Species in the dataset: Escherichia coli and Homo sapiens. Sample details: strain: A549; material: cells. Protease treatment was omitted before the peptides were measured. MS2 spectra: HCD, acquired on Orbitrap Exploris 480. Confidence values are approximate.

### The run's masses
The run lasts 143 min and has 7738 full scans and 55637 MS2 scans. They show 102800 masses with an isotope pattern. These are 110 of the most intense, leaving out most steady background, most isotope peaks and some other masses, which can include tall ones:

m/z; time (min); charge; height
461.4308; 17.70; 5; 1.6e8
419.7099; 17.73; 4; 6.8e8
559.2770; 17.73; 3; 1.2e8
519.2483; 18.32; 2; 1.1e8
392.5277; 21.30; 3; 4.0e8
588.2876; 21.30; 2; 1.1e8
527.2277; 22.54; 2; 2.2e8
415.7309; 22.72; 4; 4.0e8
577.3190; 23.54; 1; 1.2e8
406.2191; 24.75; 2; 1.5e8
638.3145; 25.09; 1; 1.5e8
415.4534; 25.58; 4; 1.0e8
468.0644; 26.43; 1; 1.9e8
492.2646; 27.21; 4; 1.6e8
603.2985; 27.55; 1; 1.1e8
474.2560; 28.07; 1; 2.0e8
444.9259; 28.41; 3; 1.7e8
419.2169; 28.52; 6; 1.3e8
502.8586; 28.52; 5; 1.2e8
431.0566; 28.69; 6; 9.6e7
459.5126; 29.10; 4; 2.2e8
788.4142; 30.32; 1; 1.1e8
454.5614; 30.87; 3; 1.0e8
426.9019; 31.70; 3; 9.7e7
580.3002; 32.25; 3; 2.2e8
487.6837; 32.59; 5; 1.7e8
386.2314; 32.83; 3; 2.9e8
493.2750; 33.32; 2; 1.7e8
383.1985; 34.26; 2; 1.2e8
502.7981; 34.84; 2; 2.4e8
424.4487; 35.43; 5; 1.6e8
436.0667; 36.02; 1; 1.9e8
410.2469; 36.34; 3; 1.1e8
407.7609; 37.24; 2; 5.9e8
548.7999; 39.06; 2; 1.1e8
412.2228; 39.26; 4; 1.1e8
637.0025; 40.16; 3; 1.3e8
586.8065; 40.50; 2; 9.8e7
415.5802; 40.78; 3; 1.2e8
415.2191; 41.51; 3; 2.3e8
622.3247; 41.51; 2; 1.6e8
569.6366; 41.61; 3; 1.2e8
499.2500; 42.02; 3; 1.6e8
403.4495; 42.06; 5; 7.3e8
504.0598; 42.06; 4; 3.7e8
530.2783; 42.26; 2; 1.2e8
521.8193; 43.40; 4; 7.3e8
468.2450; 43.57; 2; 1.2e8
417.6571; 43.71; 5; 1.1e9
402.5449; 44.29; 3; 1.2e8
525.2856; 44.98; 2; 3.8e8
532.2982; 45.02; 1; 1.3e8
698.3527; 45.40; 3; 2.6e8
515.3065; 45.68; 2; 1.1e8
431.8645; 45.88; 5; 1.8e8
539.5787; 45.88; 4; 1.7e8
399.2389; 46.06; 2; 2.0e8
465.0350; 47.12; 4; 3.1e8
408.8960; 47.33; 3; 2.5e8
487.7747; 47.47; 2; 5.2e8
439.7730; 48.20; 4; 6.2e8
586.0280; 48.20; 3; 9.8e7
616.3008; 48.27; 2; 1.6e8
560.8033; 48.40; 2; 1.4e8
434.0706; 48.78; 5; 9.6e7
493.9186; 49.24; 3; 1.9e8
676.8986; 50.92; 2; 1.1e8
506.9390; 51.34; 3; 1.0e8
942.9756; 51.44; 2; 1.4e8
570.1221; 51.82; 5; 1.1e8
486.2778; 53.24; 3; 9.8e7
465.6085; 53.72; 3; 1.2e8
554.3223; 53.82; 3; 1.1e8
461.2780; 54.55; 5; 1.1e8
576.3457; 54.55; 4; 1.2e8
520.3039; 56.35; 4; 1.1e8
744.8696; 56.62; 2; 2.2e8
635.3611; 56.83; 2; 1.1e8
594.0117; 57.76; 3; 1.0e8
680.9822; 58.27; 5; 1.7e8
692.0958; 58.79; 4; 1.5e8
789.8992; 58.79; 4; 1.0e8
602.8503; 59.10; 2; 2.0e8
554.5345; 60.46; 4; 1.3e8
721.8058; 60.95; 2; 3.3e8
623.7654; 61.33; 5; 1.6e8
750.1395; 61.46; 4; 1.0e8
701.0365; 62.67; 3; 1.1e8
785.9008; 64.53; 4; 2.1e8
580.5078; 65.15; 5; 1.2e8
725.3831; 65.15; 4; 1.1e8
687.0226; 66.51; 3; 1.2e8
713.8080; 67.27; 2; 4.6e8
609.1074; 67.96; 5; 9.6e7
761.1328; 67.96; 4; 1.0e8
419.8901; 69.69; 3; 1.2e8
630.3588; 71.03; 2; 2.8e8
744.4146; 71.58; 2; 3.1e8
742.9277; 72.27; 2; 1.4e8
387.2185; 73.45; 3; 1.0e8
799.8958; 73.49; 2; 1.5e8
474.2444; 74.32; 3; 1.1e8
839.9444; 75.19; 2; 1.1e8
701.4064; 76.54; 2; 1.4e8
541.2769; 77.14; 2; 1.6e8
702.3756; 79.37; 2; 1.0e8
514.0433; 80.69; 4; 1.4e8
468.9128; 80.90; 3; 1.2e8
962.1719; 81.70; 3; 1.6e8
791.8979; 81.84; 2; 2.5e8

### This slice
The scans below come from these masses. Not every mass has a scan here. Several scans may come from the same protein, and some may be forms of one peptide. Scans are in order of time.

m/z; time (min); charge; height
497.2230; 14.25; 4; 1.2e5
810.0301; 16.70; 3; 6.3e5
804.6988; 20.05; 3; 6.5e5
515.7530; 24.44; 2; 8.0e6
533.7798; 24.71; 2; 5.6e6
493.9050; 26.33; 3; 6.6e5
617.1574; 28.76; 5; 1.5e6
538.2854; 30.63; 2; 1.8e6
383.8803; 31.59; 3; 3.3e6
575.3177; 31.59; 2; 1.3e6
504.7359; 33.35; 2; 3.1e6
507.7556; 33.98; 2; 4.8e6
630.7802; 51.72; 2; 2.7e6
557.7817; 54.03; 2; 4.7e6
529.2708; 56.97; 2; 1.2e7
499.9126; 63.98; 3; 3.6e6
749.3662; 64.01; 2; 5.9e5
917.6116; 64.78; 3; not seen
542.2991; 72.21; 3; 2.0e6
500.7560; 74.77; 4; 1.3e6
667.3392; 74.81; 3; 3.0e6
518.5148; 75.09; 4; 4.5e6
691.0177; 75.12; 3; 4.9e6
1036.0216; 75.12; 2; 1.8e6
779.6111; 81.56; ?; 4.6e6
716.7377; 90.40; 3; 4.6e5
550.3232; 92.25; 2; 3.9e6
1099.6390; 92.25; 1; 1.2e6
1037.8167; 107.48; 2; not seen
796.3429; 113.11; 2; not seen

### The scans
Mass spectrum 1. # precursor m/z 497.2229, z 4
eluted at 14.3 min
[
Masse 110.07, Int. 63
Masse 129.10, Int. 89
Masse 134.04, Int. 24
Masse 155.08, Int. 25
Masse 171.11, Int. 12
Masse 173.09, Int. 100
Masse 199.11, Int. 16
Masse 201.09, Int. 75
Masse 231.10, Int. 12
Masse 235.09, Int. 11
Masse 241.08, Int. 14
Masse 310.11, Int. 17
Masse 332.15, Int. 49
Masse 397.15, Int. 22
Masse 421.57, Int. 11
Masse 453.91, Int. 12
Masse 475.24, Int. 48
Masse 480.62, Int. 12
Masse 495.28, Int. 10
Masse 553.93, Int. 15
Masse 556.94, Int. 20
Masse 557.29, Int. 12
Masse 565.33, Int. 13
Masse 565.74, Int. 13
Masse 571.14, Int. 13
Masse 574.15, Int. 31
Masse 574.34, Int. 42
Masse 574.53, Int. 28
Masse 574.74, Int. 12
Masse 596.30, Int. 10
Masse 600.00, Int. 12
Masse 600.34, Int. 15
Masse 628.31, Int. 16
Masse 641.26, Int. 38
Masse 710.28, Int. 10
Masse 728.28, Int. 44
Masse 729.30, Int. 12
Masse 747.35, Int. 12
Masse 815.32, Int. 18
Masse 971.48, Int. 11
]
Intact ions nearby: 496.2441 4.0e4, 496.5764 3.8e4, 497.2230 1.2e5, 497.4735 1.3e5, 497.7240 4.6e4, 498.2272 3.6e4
Annotated peaks: y1 +D = 134.04, y2 +T = 235.09, y3 +P = 332.15, y6 +GDH = 641.26, y7 +S = 728.28, y8 +S = 815.32, b2 +AE = 201.09, b9 = 971.48, y7-H2O = 710.28, a2 = 173.09, PT-CO internal = 171.11, PT internal = 199.11, GDH internal = 310.11, SGDH internal = 397.15, imm(H) = 110.07
Peptide call: AEEENKAKAEASSGDHPTD
Conf.: probable, 90%

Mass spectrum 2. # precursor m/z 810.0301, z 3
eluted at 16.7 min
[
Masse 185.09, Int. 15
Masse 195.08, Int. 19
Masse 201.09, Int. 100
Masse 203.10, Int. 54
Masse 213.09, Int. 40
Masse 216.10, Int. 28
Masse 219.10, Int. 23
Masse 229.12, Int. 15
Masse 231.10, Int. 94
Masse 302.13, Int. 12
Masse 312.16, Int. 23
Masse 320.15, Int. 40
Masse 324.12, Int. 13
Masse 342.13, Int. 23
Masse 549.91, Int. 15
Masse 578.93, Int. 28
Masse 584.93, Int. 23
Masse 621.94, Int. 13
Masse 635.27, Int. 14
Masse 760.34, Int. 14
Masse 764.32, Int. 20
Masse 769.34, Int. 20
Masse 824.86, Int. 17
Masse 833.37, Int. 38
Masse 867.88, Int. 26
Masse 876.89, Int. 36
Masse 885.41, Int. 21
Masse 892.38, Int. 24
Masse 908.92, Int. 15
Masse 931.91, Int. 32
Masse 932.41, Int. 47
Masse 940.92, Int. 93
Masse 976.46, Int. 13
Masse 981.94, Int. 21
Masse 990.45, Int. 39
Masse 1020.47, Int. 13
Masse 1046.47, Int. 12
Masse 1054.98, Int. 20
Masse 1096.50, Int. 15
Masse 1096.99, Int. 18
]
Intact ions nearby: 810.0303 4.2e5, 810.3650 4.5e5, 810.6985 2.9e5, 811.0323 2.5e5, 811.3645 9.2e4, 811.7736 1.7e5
Annotated peaks: y2 +EA = 219.10, y3 +T = 320.15, b2 +TE = 231.10, b5 +M(+15.99)KE = 635.27, b6 +E = 764.32, b7 +Q = 892.38, b8 +K = 1020.47, b14^2+ = 769.34, b15^2+ +Q = 833.37, b16^2+ +S = 876.89, b17^2+ +Q = 940.92, b18^2+ +V = 990.45, b19^2+ +E = 1054.98, y2-H2O = 201.09, y3-H2O = 302.13, b2-H2O = 213.09, b14-H2O^2+ = 760.34, b15-NH3^2+ = 824.86, b16-H2O^2+ = 867.88, b17-H2O^2+ = 931.91, b17-NH3^2+ = 932.41, b18-NH3^2+ = 981.94, b19-NH3^2+ = 1046.47, b20-H2O^2+ = 1096.50, b20-NH3^2+ = 1096.99, a2 = 203.10, NT internal = 216.10, VE internal = 229.12
Peptide call: TEM(+15.99)KEEQKSNTAGSQSQVETEA
Conf.: confident, 99%

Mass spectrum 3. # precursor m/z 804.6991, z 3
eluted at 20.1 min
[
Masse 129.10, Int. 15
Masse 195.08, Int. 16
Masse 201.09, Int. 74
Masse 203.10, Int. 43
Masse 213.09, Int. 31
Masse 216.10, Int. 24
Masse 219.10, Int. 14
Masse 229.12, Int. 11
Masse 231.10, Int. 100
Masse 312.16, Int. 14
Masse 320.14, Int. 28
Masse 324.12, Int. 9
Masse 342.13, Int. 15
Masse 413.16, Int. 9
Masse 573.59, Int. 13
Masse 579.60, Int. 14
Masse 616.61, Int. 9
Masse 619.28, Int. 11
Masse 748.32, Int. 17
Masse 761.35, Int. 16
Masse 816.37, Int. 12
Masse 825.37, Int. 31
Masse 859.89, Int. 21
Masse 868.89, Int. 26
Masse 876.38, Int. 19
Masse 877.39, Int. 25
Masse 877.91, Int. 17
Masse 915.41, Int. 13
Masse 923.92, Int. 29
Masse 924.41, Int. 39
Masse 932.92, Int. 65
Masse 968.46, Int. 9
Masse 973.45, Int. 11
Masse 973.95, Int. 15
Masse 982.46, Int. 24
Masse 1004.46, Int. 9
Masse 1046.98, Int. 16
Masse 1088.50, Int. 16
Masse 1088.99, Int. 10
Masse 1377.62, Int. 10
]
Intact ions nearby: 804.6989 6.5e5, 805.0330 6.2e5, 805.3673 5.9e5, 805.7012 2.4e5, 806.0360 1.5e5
Against scan 2, this peptide measures about 15.99 Da lighter. The peaks in common include that scan's b2, y2 and y3. Shifted by that mass, divided by the ion's charge: that scan's b5 to 619.28, b6 to 748.32, b7 to 876.38, b8 to 1004.46, b14^2+ to 761.35.
Annotated peaks: y2 +EA = 219.10, y3 +T = 320.14, b2 +TE = 231.10, b5 +MKE = 619.28, b6 +E = 748.32, b7 +Q = 876.38, b8 +K = 1004.46, b12 = 1377.62, b14^2+ +GS = 761.35, b15^2+ +Q = 825.37, b16^2+ +S = 868.89, b17^2+ +Q = 932.92, b18^2+ +V = 982.46, b19^2+ +E = 1046.98, y2-H2O = 201.09, b2-H2O = 213.09, b15-H2O^2+ = 816.37, b16-H2O^2+ = 859.89, b17-H2O^2+ = 923.92, b17-NH3^2+ = 924.41, b18-H2O^2+ = 973.45, b18-NH3^2+ = 973.95, b20-NH3^2+ = 1088.99, a2 = 203.10, NT internal = 216.10, VE internal = 229.12
Peptide call: TEMKEEQKSNTAGSQSQVETEA
Conf.: confident, 99%

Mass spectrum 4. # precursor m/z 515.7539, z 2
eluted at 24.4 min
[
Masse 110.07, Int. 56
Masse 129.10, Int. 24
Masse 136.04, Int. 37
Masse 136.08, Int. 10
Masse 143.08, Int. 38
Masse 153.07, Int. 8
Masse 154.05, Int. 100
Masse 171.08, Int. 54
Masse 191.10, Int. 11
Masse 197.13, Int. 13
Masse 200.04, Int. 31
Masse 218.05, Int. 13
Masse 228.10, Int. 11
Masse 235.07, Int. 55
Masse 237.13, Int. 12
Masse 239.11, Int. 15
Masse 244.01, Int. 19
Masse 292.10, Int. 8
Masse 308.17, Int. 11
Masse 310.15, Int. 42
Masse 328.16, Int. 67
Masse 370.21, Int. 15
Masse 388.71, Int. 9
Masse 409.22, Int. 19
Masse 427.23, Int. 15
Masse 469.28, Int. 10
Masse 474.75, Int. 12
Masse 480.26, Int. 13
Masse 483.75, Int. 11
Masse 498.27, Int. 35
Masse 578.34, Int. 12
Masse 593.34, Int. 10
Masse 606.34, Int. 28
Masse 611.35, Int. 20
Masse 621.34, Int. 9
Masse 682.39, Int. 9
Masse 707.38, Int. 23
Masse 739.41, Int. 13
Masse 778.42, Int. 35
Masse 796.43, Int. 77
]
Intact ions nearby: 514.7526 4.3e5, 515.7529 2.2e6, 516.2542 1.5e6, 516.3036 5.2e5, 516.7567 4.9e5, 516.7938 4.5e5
Annotated peaks: y2 +TA = 191.10, y3 +H = 328.16, y4 +V = 427.23, y5 +A = 498.27, y6 +I = 611.35, y7 +A = 682.39, y8 +G = 739.41, y8^2+ = 370.21, y9 +G = 796.43, b2 +SM(+15.99) = 235.07, b3 +G = 292.10, y3-H2O = 310.15, y4-H2O = 409.22, y5-H2O = 480.26, y6-H2O = 593.34, y9-H2O = 778.42, b2-CH4SO = 171.08, b3-CH4SO = 228.10, prec-CH4SO^2+ = 483.75, VH internal = 237.13, HT internal = 239.11, AVH internal = 308.17, imm(H) = 110.07
Peptide call: SM(+15.99)GGAIAVHTA
Conf.: confident, 99%

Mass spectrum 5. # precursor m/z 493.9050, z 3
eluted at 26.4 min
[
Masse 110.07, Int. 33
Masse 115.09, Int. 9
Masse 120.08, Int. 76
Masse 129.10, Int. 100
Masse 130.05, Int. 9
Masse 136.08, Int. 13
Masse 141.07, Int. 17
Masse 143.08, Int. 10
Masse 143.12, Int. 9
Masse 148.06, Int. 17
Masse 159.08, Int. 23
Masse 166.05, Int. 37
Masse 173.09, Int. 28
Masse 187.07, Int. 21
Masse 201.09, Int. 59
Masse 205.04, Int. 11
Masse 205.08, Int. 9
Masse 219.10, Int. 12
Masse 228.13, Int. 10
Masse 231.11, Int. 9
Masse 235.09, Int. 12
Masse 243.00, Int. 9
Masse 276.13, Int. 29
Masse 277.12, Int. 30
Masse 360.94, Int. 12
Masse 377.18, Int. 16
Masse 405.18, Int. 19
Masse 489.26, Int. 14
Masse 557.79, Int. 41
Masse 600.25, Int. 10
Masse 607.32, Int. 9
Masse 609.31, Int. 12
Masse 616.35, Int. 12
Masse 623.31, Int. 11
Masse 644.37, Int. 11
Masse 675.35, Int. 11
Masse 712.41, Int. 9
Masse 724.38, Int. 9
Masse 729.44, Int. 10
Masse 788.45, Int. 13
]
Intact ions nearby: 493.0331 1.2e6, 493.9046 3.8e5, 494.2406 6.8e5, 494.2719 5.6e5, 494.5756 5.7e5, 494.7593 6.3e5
Annotated peaks: no assignments
Peptide call: unknown

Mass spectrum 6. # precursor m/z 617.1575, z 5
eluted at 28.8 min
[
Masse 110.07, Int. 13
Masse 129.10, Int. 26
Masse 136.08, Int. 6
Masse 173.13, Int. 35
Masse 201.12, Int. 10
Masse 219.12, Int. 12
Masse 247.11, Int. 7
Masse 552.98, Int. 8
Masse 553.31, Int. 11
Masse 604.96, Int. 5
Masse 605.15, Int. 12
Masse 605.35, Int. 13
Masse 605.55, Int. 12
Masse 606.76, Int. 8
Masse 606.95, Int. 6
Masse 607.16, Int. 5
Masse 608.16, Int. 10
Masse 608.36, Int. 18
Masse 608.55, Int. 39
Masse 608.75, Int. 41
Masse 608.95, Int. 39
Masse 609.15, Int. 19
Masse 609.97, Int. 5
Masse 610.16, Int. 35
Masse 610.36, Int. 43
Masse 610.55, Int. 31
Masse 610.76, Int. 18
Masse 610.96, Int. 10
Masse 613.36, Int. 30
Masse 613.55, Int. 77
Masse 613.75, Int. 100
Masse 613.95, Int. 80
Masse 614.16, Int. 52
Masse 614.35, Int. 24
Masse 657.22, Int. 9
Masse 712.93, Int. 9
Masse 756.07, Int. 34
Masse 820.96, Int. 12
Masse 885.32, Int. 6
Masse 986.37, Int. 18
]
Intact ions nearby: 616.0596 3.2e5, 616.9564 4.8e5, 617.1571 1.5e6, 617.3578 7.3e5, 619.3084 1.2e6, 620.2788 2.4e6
Annotated peaks: no assignments
Peptide call: not identified

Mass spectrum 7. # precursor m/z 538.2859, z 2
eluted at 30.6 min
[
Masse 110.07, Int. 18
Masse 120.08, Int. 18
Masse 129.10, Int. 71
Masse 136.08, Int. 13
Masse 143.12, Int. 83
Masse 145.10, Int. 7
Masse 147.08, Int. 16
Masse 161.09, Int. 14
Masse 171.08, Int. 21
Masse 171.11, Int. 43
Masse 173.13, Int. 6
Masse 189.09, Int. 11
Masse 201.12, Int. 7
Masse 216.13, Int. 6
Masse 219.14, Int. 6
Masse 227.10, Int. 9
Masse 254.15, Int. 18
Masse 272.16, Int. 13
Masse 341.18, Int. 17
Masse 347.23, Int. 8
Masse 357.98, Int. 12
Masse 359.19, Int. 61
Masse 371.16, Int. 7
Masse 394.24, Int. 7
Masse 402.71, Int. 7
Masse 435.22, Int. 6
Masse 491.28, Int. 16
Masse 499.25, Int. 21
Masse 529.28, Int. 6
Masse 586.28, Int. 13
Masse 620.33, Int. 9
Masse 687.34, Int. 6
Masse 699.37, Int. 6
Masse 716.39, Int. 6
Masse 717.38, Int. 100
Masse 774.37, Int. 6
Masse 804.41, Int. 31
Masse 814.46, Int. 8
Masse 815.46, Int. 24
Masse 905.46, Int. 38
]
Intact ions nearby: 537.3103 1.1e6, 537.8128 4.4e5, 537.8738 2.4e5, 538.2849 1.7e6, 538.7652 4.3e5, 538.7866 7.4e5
Annotated peaks: y2 +SI = 219.14, y3 +K = 347.23, y5 +GS = 491.28, y6 +E = 620.33, y7 +P = 717.38, y8 +S = 804.41, y8^2+ = 402.71, y9 +T = 905.46, b2 +GI = 171.11, b3 +T = 272.16, b4 +S = 359.19, y2-H2O = 201.12, y7-H2O = 699.37, b3-H2O = 254.15, b4-H2O = 341.18, a2 = 143.12, prec-H2O^2+ = 529.28, TS-CO internal = 161.09, TS-H2O internal = 171.08, TS internal = 189.09, SK internal = 216.13, PE internal = 227.10, SPEG internal = 371.16, PEGSK internal = 499.25, PEGSKS internal = 586.28
Peptide call: GITSPEGSKSI
Conf.: confident, 99%

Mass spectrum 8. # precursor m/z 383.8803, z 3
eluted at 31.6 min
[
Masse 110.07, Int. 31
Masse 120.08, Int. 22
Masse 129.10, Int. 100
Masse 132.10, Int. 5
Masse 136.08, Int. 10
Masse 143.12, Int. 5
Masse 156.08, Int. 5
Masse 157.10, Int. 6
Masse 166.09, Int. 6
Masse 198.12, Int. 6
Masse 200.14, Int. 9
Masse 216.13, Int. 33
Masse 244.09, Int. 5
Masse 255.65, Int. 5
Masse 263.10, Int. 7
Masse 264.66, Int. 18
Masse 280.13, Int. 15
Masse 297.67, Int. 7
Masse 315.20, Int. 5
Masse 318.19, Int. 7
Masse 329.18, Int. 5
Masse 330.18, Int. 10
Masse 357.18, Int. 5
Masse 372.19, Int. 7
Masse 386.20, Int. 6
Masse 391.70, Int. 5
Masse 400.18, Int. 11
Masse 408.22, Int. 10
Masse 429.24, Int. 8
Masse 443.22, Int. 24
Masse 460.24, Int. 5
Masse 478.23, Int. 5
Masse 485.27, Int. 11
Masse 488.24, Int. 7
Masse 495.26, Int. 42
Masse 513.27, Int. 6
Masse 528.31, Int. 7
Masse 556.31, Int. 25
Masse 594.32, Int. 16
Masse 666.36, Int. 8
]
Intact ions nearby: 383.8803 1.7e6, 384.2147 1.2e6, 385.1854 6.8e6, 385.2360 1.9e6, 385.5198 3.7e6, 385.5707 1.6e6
Annotated peaks: y1 +F = 166.09, y2 +N = 280.13, y3 +K = 408.22, y4 +S = 495.26, y5 +V = 594.32, y5^2+ = 297.67, b2 +AK = 200.14, b4 +AD = 386.20, b5 +G = 443.22, b6 +I = 556.31, y2-NH3 = 263.10, y4-NH3 = 478.23, a6 = 528.31, ADG internal = 244.09, VSK internal = 315.20, SKN internal = 330.18, ADGI internal = 357.18, KADG internal = 372.19, imm(F) = 120.08
Peptide call: AKADGIVSKNF
Conf.: confident, 99%

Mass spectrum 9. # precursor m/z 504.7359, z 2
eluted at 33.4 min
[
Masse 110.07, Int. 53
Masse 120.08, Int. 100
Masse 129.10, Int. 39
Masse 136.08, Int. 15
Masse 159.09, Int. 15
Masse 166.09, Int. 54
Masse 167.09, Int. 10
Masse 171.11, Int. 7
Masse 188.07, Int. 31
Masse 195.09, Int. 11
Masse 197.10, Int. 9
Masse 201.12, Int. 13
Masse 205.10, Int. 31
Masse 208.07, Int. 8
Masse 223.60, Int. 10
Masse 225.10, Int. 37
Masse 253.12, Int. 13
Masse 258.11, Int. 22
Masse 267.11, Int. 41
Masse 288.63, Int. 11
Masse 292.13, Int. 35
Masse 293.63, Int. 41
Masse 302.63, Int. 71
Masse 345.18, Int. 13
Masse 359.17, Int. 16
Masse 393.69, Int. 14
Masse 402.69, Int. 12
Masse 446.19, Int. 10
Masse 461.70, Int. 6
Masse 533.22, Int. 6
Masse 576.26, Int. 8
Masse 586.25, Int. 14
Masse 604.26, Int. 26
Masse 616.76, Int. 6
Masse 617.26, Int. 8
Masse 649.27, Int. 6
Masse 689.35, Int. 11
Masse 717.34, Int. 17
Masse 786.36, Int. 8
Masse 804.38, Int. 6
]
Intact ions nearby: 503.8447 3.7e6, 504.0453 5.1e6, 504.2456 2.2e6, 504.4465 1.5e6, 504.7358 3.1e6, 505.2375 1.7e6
Annotated peaks: y1 +W = 205.10, y2 +S = 292.13, b2 +HG = 195.09, b5 +GGH = 446.19, b5^2+ = 223.60, b6 +S = 533.22, b6^2+ = 267.11, b7 +A = 604.26, b7^2+ = 302.63, b8 +L = 717.34, b8^2+ = 359.17, b9 +S = 804.38, b9^2+ = 402.69, b6-H2O^2+ = 258.11, b7-H2O = 586.25, b7-H2O^2+ = 293.63, b9-H2O = 786.36, b9-H2O^2+ = 393.69, a2 = 167.09, a7 = 576.26, a8 = 689.35, HS-CO internal = 197.10, LS internal = 201.12, HS internal = 225.10, imm(H) = 110.07, imm(W) = 159.09
Peptide call: HGGGHSALSW
Conf.: confident, 99%

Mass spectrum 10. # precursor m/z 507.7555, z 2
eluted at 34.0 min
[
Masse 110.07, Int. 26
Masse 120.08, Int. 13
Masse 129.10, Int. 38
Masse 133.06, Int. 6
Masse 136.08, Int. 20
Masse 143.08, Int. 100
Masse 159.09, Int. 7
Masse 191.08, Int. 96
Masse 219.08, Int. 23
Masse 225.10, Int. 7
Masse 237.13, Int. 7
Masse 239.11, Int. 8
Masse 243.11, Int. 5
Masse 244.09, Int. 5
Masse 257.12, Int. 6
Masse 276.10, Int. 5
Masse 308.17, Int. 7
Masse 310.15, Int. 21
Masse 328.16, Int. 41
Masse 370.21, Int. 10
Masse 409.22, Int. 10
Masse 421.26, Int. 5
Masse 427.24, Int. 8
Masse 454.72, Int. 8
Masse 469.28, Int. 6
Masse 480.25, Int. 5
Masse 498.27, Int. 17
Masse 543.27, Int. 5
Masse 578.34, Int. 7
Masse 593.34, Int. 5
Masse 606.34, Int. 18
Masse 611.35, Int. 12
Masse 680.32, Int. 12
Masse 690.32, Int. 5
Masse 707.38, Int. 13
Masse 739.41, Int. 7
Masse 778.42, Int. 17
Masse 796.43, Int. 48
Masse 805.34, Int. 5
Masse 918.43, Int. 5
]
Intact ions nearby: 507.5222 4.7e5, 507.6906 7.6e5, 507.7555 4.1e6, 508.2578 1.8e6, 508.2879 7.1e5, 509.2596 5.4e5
Compared with scan 4, this peptide measures about 16.00 Da lighter. The peaks in common include scan 4's y3, y5, y6, y8, y8^2+ and y9. Moved by the same mass: scan 4's b2 to 219.08, b3 to 276.10.
Annotated peaks: y3 +HTA = 328.16, y5 +AV = 498.27, y6 +I = 611.35, y8 +GA = 739.41, y8^2+ = 370.21, y9 +G = 796.43, b2 +SM = 219.08, b3 +G = 276.10, y3-H2O = 310.15, y4-H2O = 409.22, y5-H2O = 480.25, y6-H2O = 593.34, y9-H2O = 778.42, a2 = 191.08, VH internal = 237.13, HT internal = 239.11, AVH internal = 308.17, IAVH internal = 421.26, imm(H) = 110.07
Peptide call: SMGGAIAVHTA
Conf.: confident, 99%

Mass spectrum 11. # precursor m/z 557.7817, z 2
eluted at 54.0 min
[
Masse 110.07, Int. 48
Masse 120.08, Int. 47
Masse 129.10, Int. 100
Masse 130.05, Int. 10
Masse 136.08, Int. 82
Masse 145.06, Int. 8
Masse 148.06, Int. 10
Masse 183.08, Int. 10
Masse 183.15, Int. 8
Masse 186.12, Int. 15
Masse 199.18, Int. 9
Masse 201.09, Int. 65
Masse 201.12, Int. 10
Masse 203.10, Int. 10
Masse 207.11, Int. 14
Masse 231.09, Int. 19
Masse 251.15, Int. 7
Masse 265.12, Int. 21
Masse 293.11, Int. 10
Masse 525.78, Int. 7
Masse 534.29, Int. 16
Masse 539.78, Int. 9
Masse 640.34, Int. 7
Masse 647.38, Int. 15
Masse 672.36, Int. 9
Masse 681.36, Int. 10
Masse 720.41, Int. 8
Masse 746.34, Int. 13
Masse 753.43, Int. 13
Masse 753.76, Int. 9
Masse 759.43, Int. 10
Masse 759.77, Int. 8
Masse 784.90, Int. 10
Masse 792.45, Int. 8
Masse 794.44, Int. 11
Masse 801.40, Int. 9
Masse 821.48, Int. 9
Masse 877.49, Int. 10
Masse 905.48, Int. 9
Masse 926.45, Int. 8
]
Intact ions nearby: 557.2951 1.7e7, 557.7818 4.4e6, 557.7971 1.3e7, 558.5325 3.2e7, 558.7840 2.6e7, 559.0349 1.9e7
Annotated peaks: y6 = 672.36, y7 +E = 801.40, b1 +(+42.01)-S = 130.05, b2 +A = 201.09, b8 = 926.45, b2-H2O = 183.08, b6-H2O = 640.34, imm(H) = 110.07
Peptide call: (+42.01)-SALEKSMHLG
Conf.: confident, 99%

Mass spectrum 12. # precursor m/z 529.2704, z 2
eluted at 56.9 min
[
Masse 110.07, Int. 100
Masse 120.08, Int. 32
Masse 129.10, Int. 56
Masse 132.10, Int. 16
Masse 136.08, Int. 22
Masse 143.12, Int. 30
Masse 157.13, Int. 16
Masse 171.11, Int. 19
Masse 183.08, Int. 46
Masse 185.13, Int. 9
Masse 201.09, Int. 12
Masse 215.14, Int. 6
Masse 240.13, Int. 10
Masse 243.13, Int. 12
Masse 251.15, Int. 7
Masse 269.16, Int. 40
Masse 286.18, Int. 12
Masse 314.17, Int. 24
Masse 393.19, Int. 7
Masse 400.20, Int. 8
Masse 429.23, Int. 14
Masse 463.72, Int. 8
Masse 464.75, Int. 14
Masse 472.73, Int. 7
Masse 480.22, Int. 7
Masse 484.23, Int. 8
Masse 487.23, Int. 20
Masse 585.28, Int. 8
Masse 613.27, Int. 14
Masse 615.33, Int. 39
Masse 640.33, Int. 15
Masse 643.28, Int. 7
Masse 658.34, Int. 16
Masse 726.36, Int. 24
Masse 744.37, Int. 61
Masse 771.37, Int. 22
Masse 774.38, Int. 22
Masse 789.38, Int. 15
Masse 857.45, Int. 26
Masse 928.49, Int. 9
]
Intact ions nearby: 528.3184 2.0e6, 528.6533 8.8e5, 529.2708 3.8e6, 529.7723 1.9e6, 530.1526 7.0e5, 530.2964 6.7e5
Relative to scan 11, this peptide measures about 57.02 Da lighter. Shared peaks include scan 11's b2. Shifted by that mass: scan 11's y6 to 615.33 (y5 here), y7 to 744.37 (y6 here).
Annotated peaks: y1 +L = 132.10, y2 +H = 269.16, y3 +M = 400.20, y4 +S = 487.23, y5 +K = 615.33, y6 +E = 744.37, y7 +L = 857.45, y7^2+ = 429.23, y8 +A = 928.49, y8^2+ = 464.75, b2 +(+42.01)-SA = 201.09, b3 +L = 314.17, b6 +EKS = 658.34, b7 +M = 789.38, b8^2+ +H = 463.72, y2-H2O = 251.15, y6-H2O = 726.36, b2-H2O = 183.08, b6-H2O = 640.33, b7-H2O = 771.37, a3 = 286.18, AL-CO internal = 157.13, AL internal = 185.13, LE-CO internal = 215.14, LE internal = 243.13, KSMH internal = 484.23, imm(H) = 110.07
Peptide call: (+42.01)-SALEKSMHL
Conf.: confident, 99%

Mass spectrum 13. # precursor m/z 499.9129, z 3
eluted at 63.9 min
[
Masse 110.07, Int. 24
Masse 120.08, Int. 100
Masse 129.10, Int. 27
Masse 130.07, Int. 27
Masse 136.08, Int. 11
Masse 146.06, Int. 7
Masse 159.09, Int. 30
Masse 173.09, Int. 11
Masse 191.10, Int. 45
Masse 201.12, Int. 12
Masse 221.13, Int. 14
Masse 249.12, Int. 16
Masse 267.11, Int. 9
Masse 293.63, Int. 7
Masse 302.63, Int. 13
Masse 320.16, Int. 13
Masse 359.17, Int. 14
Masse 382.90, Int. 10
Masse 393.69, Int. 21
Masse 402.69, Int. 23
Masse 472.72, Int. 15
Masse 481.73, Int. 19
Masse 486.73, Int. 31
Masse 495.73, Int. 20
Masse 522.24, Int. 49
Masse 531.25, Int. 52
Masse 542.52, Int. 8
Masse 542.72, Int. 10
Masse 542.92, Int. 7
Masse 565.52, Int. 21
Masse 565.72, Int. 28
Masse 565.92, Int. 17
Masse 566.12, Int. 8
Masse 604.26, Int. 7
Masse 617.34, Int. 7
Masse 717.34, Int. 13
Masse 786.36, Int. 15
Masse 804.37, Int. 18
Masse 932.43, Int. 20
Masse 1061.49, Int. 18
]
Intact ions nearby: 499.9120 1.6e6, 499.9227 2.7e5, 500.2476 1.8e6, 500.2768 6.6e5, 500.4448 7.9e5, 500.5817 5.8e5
Relative to scan 9, this peptide measures about 489.26 Da heavier. Recurring here: scan 9's b6^2+, b7, b7^2+, b8, b8^2+, b9 and b9^2+.
Annotated peaks: y2 +TA = 191.10, b6^2+ = 267.11, b7 +A = 604.26, b7^2+ = 302.63, b8 +L = 717.34, b8^2+ = 359.17, b9 +S = 804.37, b9^2+ = 402.69, b10^2+ +W = 495.73, b11 +A = 1061.49, b11^2+ = 531.25, y2-H2O = 173.09, y3-H2O = 320.16, b4-H2O^2+ = 146.06, b7-H2O^2+ = 293.63, b9-H2O = 786.36, b9-H2O^2+ = 393.69, b10-H2O^2+ = 486.73, b11-H2O^2+ = 522.24, LS internal = 201.12, FT-CO internal = 221.13, FT internal = 249.12, imm(H) = 110.07, imm(F) = 120.08, imm(W) = 159.09
Peptide call: HGGGHSALSWAVFTA
Conf.: confident, 99%

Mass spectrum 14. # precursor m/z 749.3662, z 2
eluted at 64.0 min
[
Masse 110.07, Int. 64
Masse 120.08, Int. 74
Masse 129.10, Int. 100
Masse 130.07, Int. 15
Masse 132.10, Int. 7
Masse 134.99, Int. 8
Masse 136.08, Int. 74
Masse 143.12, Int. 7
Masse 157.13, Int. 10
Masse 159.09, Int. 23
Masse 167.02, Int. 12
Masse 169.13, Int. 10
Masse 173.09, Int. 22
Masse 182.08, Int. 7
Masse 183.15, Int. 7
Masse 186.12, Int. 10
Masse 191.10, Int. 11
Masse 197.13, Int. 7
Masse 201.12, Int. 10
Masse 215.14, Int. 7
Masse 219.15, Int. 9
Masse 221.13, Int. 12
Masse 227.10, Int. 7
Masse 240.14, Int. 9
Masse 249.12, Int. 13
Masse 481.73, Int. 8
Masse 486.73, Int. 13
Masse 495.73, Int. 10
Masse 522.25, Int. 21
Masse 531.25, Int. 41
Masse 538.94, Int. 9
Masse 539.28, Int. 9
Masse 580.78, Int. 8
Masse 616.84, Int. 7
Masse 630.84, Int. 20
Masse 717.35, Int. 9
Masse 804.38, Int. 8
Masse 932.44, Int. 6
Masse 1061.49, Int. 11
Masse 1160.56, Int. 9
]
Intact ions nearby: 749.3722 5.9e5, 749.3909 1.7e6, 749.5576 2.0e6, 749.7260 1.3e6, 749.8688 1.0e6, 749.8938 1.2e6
The same neutral mass as scan 13, at another charge and at about the same time. Shared peaks include that scan's b8, b9, b10^2+, b11, b11^2+ and y2.
Annotated peaks: y2 +TA = 191.10, b8 = 717.35, b9 +S = 804.38, b10^2+ +W = 495.73, b11 +A = 1061.49, b11^2+ = 531.25, b12 +V = 1160.56, b12^2+ = 580.78, y2-H2O = 173.09, b10-H2O^2+ = 486.73, b11-H2O^2+ = 522.25, LS internal = 201.12, FT-CO internal = 221.13, FT internal = 249.12, imm(H) = 110.07, imm(F) = 120.08, imm(W) = 159.09
Peptide call: HGGGHSALSWAVFTA
Conf.: probable, 90%

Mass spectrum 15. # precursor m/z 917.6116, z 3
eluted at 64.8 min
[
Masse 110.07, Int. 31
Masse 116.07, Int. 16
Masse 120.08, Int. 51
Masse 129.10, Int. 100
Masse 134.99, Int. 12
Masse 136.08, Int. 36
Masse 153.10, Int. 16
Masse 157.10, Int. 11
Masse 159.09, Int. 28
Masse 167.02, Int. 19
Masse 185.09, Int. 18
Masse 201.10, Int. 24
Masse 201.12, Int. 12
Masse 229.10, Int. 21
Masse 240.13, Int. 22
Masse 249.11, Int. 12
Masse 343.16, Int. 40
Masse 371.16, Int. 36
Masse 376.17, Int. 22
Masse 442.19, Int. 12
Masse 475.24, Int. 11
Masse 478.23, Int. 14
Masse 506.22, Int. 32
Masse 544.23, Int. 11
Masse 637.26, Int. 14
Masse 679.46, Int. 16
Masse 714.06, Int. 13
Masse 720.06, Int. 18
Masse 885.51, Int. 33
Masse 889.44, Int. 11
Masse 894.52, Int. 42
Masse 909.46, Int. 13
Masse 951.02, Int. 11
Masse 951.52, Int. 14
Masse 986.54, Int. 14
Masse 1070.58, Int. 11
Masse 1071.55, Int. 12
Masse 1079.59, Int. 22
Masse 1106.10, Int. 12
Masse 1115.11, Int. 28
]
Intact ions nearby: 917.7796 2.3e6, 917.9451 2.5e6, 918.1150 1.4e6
Annotated peaks: no assignments
Peptide call: unidentified

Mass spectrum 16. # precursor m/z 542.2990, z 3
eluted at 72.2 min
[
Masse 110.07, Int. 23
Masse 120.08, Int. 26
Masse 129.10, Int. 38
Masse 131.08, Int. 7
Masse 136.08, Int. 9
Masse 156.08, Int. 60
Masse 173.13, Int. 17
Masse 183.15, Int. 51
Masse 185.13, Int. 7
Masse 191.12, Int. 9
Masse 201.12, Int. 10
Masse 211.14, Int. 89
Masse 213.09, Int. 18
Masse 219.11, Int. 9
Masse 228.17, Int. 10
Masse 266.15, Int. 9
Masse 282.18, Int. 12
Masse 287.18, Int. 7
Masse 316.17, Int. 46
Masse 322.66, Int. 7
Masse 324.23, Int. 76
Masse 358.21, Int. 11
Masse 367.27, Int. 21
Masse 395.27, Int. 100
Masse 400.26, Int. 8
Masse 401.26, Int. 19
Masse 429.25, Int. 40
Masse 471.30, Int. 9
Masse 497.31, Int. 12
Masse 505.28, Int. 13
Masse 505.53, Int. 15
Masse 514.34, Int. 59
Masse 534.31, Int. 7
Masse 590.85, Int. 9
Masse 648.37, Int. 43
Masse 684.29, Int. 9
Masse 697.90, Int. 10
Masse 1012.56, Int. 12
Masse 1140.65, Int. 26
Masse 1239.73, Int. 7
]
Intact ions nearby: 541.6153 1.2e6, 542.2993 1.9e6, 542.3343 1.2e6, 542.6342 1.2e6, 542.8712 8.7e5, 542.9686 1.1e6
Annotated peaks: y1 +H = 156.08, y10^2+ = 534.31, y11^2+ +L = 590.85, y12^2+ +D = 648.37, y13^2+ +V = 697.90, b2-H2O = 213.09, imm(H) = 110.07
Peptide call: (+42.01)-STVDLARVGACILKH
Conf.: probable, 90%

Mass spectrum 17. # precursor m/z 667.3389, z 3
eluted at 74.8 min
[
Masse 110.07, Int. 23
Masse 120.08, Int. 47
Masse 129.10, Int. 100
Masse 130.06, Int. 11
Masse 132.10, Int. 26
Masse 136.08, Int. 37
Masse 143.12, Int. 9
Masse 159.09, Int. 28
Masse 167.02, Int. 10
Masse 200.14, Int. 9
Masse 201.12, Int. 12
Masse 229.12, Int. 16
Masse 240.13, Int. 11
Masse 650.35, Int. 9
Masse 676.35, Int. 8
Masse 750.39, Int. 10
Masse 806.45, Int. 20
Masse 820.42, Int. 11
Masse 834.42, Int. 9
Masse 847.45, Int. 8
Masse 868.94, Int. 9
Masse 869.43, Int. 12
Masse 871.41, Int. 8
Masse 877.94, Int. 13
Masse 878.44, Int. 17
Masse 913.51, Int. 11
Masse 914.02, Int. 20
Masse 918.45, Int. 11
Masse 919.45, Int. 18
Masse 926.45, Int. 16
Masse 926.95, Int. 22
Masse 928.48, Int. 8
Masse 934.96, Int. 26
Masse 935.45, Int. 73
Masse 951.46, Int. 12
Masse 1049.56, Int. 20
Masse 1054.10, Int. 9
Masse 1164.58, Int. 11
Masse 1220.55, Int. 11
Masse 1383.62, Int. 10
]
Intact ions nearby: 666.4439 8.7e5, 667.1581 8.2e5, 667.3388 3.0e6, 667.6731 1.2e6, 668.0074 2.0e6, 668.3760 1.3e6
Annotated peaks: y1 +L = 132.10, y7 = 806.45, y9 +GW = 1049.56, y10 +D = 1164.58, b5 = 650.35, b7 +WD = 951.46, b13^2+ = 834.42, b14^2+ +S = 877.94, b15^2+ +N = 934.96, y2-NH3 = 229.12, b14-H2O^2+ = 868.94, b14-NH3^2+ = 869.43, b15-NH3^2+ = 926.45, LS internal = 201.12, imm(F) = 120.08, imm(Y) = 136.08, imm(W) = 159.09, b14^2+ M+1 = 878.44, b15-NH3^2+ M+1 = 926.95
Peptide call: KTEKYWDGWFRGLSNL
Conf.: probable, 90%

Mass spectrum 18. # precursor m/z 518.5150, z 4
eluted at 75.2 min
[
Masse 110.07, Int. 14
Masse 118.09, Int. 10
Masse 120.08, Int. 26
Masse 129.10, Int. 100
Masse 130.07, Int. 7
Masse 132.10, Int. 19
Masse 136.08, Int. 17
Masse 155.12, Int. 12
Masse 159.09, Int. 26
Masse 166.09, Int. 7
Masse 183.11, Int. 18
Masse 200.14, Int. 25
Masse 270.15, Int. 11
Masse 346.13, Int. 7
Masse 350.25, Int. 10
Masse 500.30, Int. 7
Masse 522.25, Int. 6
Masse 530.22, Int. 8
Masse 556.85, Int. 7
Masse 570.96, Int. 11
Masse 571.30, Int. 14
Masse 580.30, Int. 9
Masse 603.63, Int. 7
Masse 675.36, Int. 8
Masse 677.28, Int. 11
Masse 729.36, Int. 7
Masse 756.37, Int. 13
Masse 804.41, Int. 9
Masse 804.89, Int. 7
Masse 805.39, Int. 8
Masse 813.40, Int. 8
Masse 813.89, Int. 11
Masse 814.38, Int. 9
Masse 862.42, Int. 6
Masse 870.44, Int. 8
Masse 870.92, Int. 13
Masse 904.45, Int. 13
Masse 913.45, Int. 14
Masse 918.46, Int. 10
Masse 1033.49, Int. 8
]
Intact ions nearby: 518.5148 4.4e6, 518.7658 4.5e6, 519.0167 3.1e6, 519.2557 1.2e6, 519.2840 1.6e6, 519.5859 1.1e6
Annotated peaks: y1 +L = 132.10, b2 +AK = 200.14, b13^2+ = 813.40, b14^3+ +L = 580.30, b15^2+ +S = 913.45, b2-NH3 = 183.11, b13-NH3^2+ = 804.89, b15-H2O^2+ = 904.45, TEKY internal = 522.25, imm(F) = 120.08, imm(Y) = 136.08, imm(W) = 159.09, b13-NH3^2+ M+1 = 805.39, b13^2+ M+1 = 813.89
Peptide call: AKTEKYWDGWFRGLSNL
Conf.: probable, 90%

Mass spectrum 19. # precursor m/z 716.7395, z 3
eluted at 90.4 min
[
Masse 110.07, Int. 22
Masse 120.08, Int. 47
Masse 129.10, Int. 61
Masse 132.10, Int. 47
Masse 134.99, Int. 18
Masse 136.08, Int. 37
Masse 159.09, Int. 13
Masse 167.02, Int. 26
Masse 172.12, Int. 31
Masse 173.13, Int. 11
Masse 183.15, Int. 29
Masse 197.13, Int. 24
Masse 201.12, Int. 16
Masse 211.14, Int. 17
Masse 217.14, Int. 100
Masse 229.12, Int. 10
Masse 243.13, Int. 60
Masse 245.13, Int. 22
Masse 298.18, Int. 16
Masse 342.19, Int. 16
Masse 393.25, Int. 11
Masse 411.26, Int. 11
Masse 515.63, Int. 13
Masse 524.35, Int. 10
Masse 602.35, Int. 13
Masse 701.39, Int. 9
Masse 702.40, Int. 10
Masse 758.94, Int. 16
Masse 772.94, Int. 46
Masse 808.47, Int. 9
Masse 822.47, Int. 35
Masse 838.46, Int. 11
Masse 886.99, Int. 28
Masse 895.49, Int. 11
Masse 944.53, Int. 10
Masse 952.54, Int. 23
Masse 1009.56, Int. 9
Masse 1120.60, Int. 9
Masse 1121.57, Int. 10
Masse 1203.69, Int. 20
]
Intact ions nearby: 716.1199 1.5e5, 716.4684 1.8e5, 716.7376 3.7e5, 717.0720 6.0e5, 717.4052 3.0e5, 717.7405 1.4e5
Annotated peaks: y1 +L = 132.10, y6 = 701.39, y17^2+ = 952.54, b2 +ML = 245.13, b3 +P = 342.19, b14^2+ = 772.94, b17^2+ +MLV = 944.53, y2-H2O = 243.13, y16-NH3^2+ = 895.49, a2 = 217.14, LS-CO internal = 173.13, LP-CO internal = 183.15, LS internal = 201.12, LP internal = 211.14, PLS internal = 298.18, LPLS internal = 411.26, imm(H) = 110.07
Peptide call: MLPLSLLKTAQNHPMLVEL
Conf.: probable, 90%

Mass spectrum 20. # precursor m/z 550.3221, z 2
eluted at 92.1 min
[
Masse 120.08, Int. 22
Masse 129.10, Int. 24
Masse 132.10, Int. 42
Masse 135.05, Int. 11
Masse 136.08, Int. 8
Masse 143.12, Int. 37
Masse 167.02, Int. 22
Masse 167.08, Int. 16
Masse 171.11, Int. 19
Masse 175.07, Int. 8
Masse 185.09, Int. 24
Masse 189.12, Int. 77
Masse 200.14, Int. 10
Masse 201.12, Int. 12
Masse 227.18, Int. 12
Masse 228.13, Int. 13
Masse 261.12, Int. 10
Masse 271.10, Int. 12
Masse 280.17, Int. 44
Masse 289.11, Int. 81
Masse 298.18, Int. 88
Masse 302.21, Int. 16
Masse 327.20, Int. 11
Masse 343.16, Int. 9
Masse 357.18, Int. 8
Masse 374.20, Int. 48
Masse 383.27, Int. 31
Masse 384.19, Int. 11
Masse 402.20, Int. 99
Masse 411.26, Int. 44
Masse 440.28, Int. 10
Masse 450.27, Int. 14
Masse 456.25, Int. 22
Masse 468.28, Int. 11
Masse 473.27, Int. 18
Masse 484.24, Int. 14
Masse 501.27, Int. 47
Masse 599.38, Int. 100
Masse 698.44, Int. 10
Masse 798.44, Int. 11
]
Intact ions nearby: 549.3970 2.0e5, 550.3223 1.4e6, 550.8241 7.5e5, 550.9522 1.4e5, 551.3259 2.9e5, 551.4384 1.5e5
Annotated peaks: y1 +L = 132.10, y2 +G = 189.12, y3 +L = 302.21, y6 +PSL = 599.38, y7 +V = 698.44, b2 +SS = 175.07, b3 +N = 289.11, b4 +L = 402.20, b5 +V = 501.27, b8 +PSL = 798.44, y2-H2O = 171.11, b3-H2O = 271.10, b4-H2O = 384.19, b5-NH3 = 484.24, a3 = 261.12, a4 = 374.20, a5 = 473.27, PS-H2O internal = 167.08, PS internal = 185.09, NL-CO internal = 200.14, SL internal = 201.12, LL internal = 227.18, NL internal = 228.13, PSL-H2O internal = 280.17, PSL internal = 298.18, NLV internal = 327.20, PSLL internal = 411.26, PSLLG internal = 468.28
Peptide call: SSNLVPSLLGL
Conf.: confident, 99%

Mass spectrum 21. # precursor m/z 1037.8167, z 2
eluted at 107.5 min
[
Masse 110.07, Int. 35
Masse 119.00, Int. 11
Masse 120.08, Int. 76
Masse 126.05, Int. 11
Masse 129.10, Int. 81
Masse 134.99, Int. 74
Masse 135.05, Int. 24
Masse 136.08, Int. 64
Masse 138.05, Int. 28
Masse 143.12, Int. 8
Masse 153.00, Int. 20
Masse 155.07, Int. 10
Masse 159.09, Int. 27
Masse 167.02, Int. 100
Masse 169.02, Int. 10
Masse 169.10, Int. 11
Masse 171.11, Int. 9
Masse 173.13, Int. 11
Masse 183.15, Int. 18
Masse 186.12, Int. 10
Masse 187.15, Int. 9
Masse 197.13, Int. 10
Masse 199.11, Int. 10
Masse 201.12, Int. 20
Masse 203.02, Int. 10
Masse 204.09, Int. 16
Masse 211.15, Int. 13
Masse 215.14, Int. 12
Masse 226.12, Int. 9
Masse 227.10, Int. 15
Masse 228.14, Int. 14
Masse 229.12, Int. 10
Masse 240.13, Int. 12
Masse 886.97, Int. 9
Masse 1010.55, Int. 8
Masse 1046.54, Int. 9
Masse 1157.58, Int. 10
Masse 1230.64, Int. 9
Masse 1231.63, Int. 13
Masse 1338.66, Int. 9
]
Annotated peaks: no assignments
Peptide call: no reliable match

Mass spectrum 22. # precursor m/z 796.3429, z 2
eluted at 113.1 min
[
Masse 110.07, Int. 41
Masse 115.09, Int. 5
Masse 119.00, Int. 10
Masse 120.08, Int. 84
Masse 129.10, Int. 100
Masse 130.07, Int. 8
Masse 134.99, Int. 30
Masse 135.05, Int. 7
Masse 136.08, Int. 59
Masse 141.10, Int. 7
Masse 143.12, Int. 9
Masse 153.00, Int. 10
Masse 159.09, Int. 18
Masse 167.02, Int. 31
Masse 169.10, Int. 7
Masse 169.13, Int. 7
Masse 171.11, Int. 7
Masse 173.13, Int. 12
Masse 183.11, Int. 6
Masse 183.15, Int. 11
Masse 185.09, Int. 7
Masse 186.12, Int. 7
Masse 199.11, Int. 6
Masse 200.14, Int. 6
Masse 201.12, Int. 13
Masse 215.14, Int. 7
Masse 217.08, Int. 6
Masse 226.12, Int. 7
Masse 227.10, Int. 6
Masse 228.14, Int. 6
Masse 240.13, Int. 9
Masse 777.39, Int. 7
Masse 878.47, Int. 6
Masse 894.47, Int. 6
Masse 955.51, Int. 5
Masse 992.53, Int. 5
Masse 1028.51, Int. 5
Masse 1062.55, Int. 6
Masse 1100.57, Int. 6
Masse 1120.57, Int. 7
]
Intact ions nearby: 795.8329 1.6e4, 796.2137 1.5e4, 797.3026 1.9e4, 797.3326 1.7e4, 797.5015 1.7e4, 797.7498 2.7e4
Annotated peaks: no assignments
Peptide call: unassigned

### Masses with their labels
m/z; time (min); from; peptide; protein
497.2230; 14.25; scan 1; AEEENKAKAEASSGDHPTD; FKBP4
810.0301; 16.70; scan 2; TEM(+15.99)KEEQKSNTAGSQSQVETEA; FKBP4
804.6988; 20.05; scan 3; TEMKEEQKSNTAGSQSQVETEA; FKBP4
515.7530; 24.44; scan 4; SM(+15.99)GGAIAVHTA; PPME1
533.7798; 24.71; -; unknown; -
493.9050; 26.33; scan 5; unknown; -
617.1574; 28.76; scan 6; unknown; -
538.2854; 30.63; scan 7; GITSPEGSKSI; PPME1
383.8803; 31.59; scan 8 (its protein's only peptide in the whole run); AKADGIVSKNF; RPS21 (rests on one peptide)
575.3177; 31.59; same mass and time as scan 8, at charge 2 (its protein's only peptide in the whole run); AKADGIVSKNF; RPS21 (rests on one peptide)
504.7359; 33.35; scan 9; HGGGHSALSW; PPME1
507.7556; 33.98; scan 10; SMGGAIAVHTA; PPME1
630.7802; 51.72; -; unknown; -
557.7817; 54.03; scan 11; (+42.01)-SALEKSMHLG; PPME1
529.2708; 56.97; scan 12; (+42.01)-SALEKSMHL; PPME1
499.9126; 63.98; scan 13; HGGGHSALSWAVFTA; PPME1
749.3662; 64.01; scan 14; HGGGHSALSWAVFTA; PPME1
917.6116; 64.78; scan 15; unknown; -
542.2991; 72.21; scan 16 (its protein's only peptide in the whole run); (+42.01)-STVDLARVGACILKH; PRXL2B (rests on one peptide)
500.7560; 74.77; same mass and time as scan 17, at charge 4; KTEKYWDGWFRGLSNL; PPME1
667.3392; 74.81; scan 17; KTEKYWDGWFRGLSNL; PPME1
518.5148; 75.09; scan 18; AKTEKYWDGWFRGLSNL; PPME1
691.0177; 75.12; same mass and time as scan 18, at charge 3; AKTEKYWDGWFRGLSNL; PPME1
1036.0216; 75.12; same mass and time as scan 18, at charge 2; AKTEKYWDGWFRGLSNL; PPME1
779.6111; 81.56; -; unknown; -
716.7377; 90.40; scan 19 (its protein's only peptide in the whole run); MLPLSLLKTAQNHPMLVEL; LSM4 (rests on one peptide)
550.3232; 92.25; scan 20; SSNLVPSLLGL; PPME1
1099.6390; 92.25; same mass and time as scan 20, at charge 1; SSNLVPSLLGL; PPME1
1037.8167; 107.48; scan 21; unknown; -
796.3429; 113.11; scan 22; unknown; -

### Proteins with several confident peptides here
- Scans 1, 2 and 3: 2 peptides of Peptidyl-prolyl cis-trans isomerase FKBP4 (FKBP4, Q02790). These scans cover residues 419-459 of its 459 residues.
- Scans 4, 7, 9, 10, 11, 12, 13, 14, 17, 18 and 20: 9 peptides of Protein phosphatase methylesterase 1 (PPME1, Q9Y570). These scans cover residues 2-11, 83-97, 156-177, 240-250 and 292-308 of its 386 residues.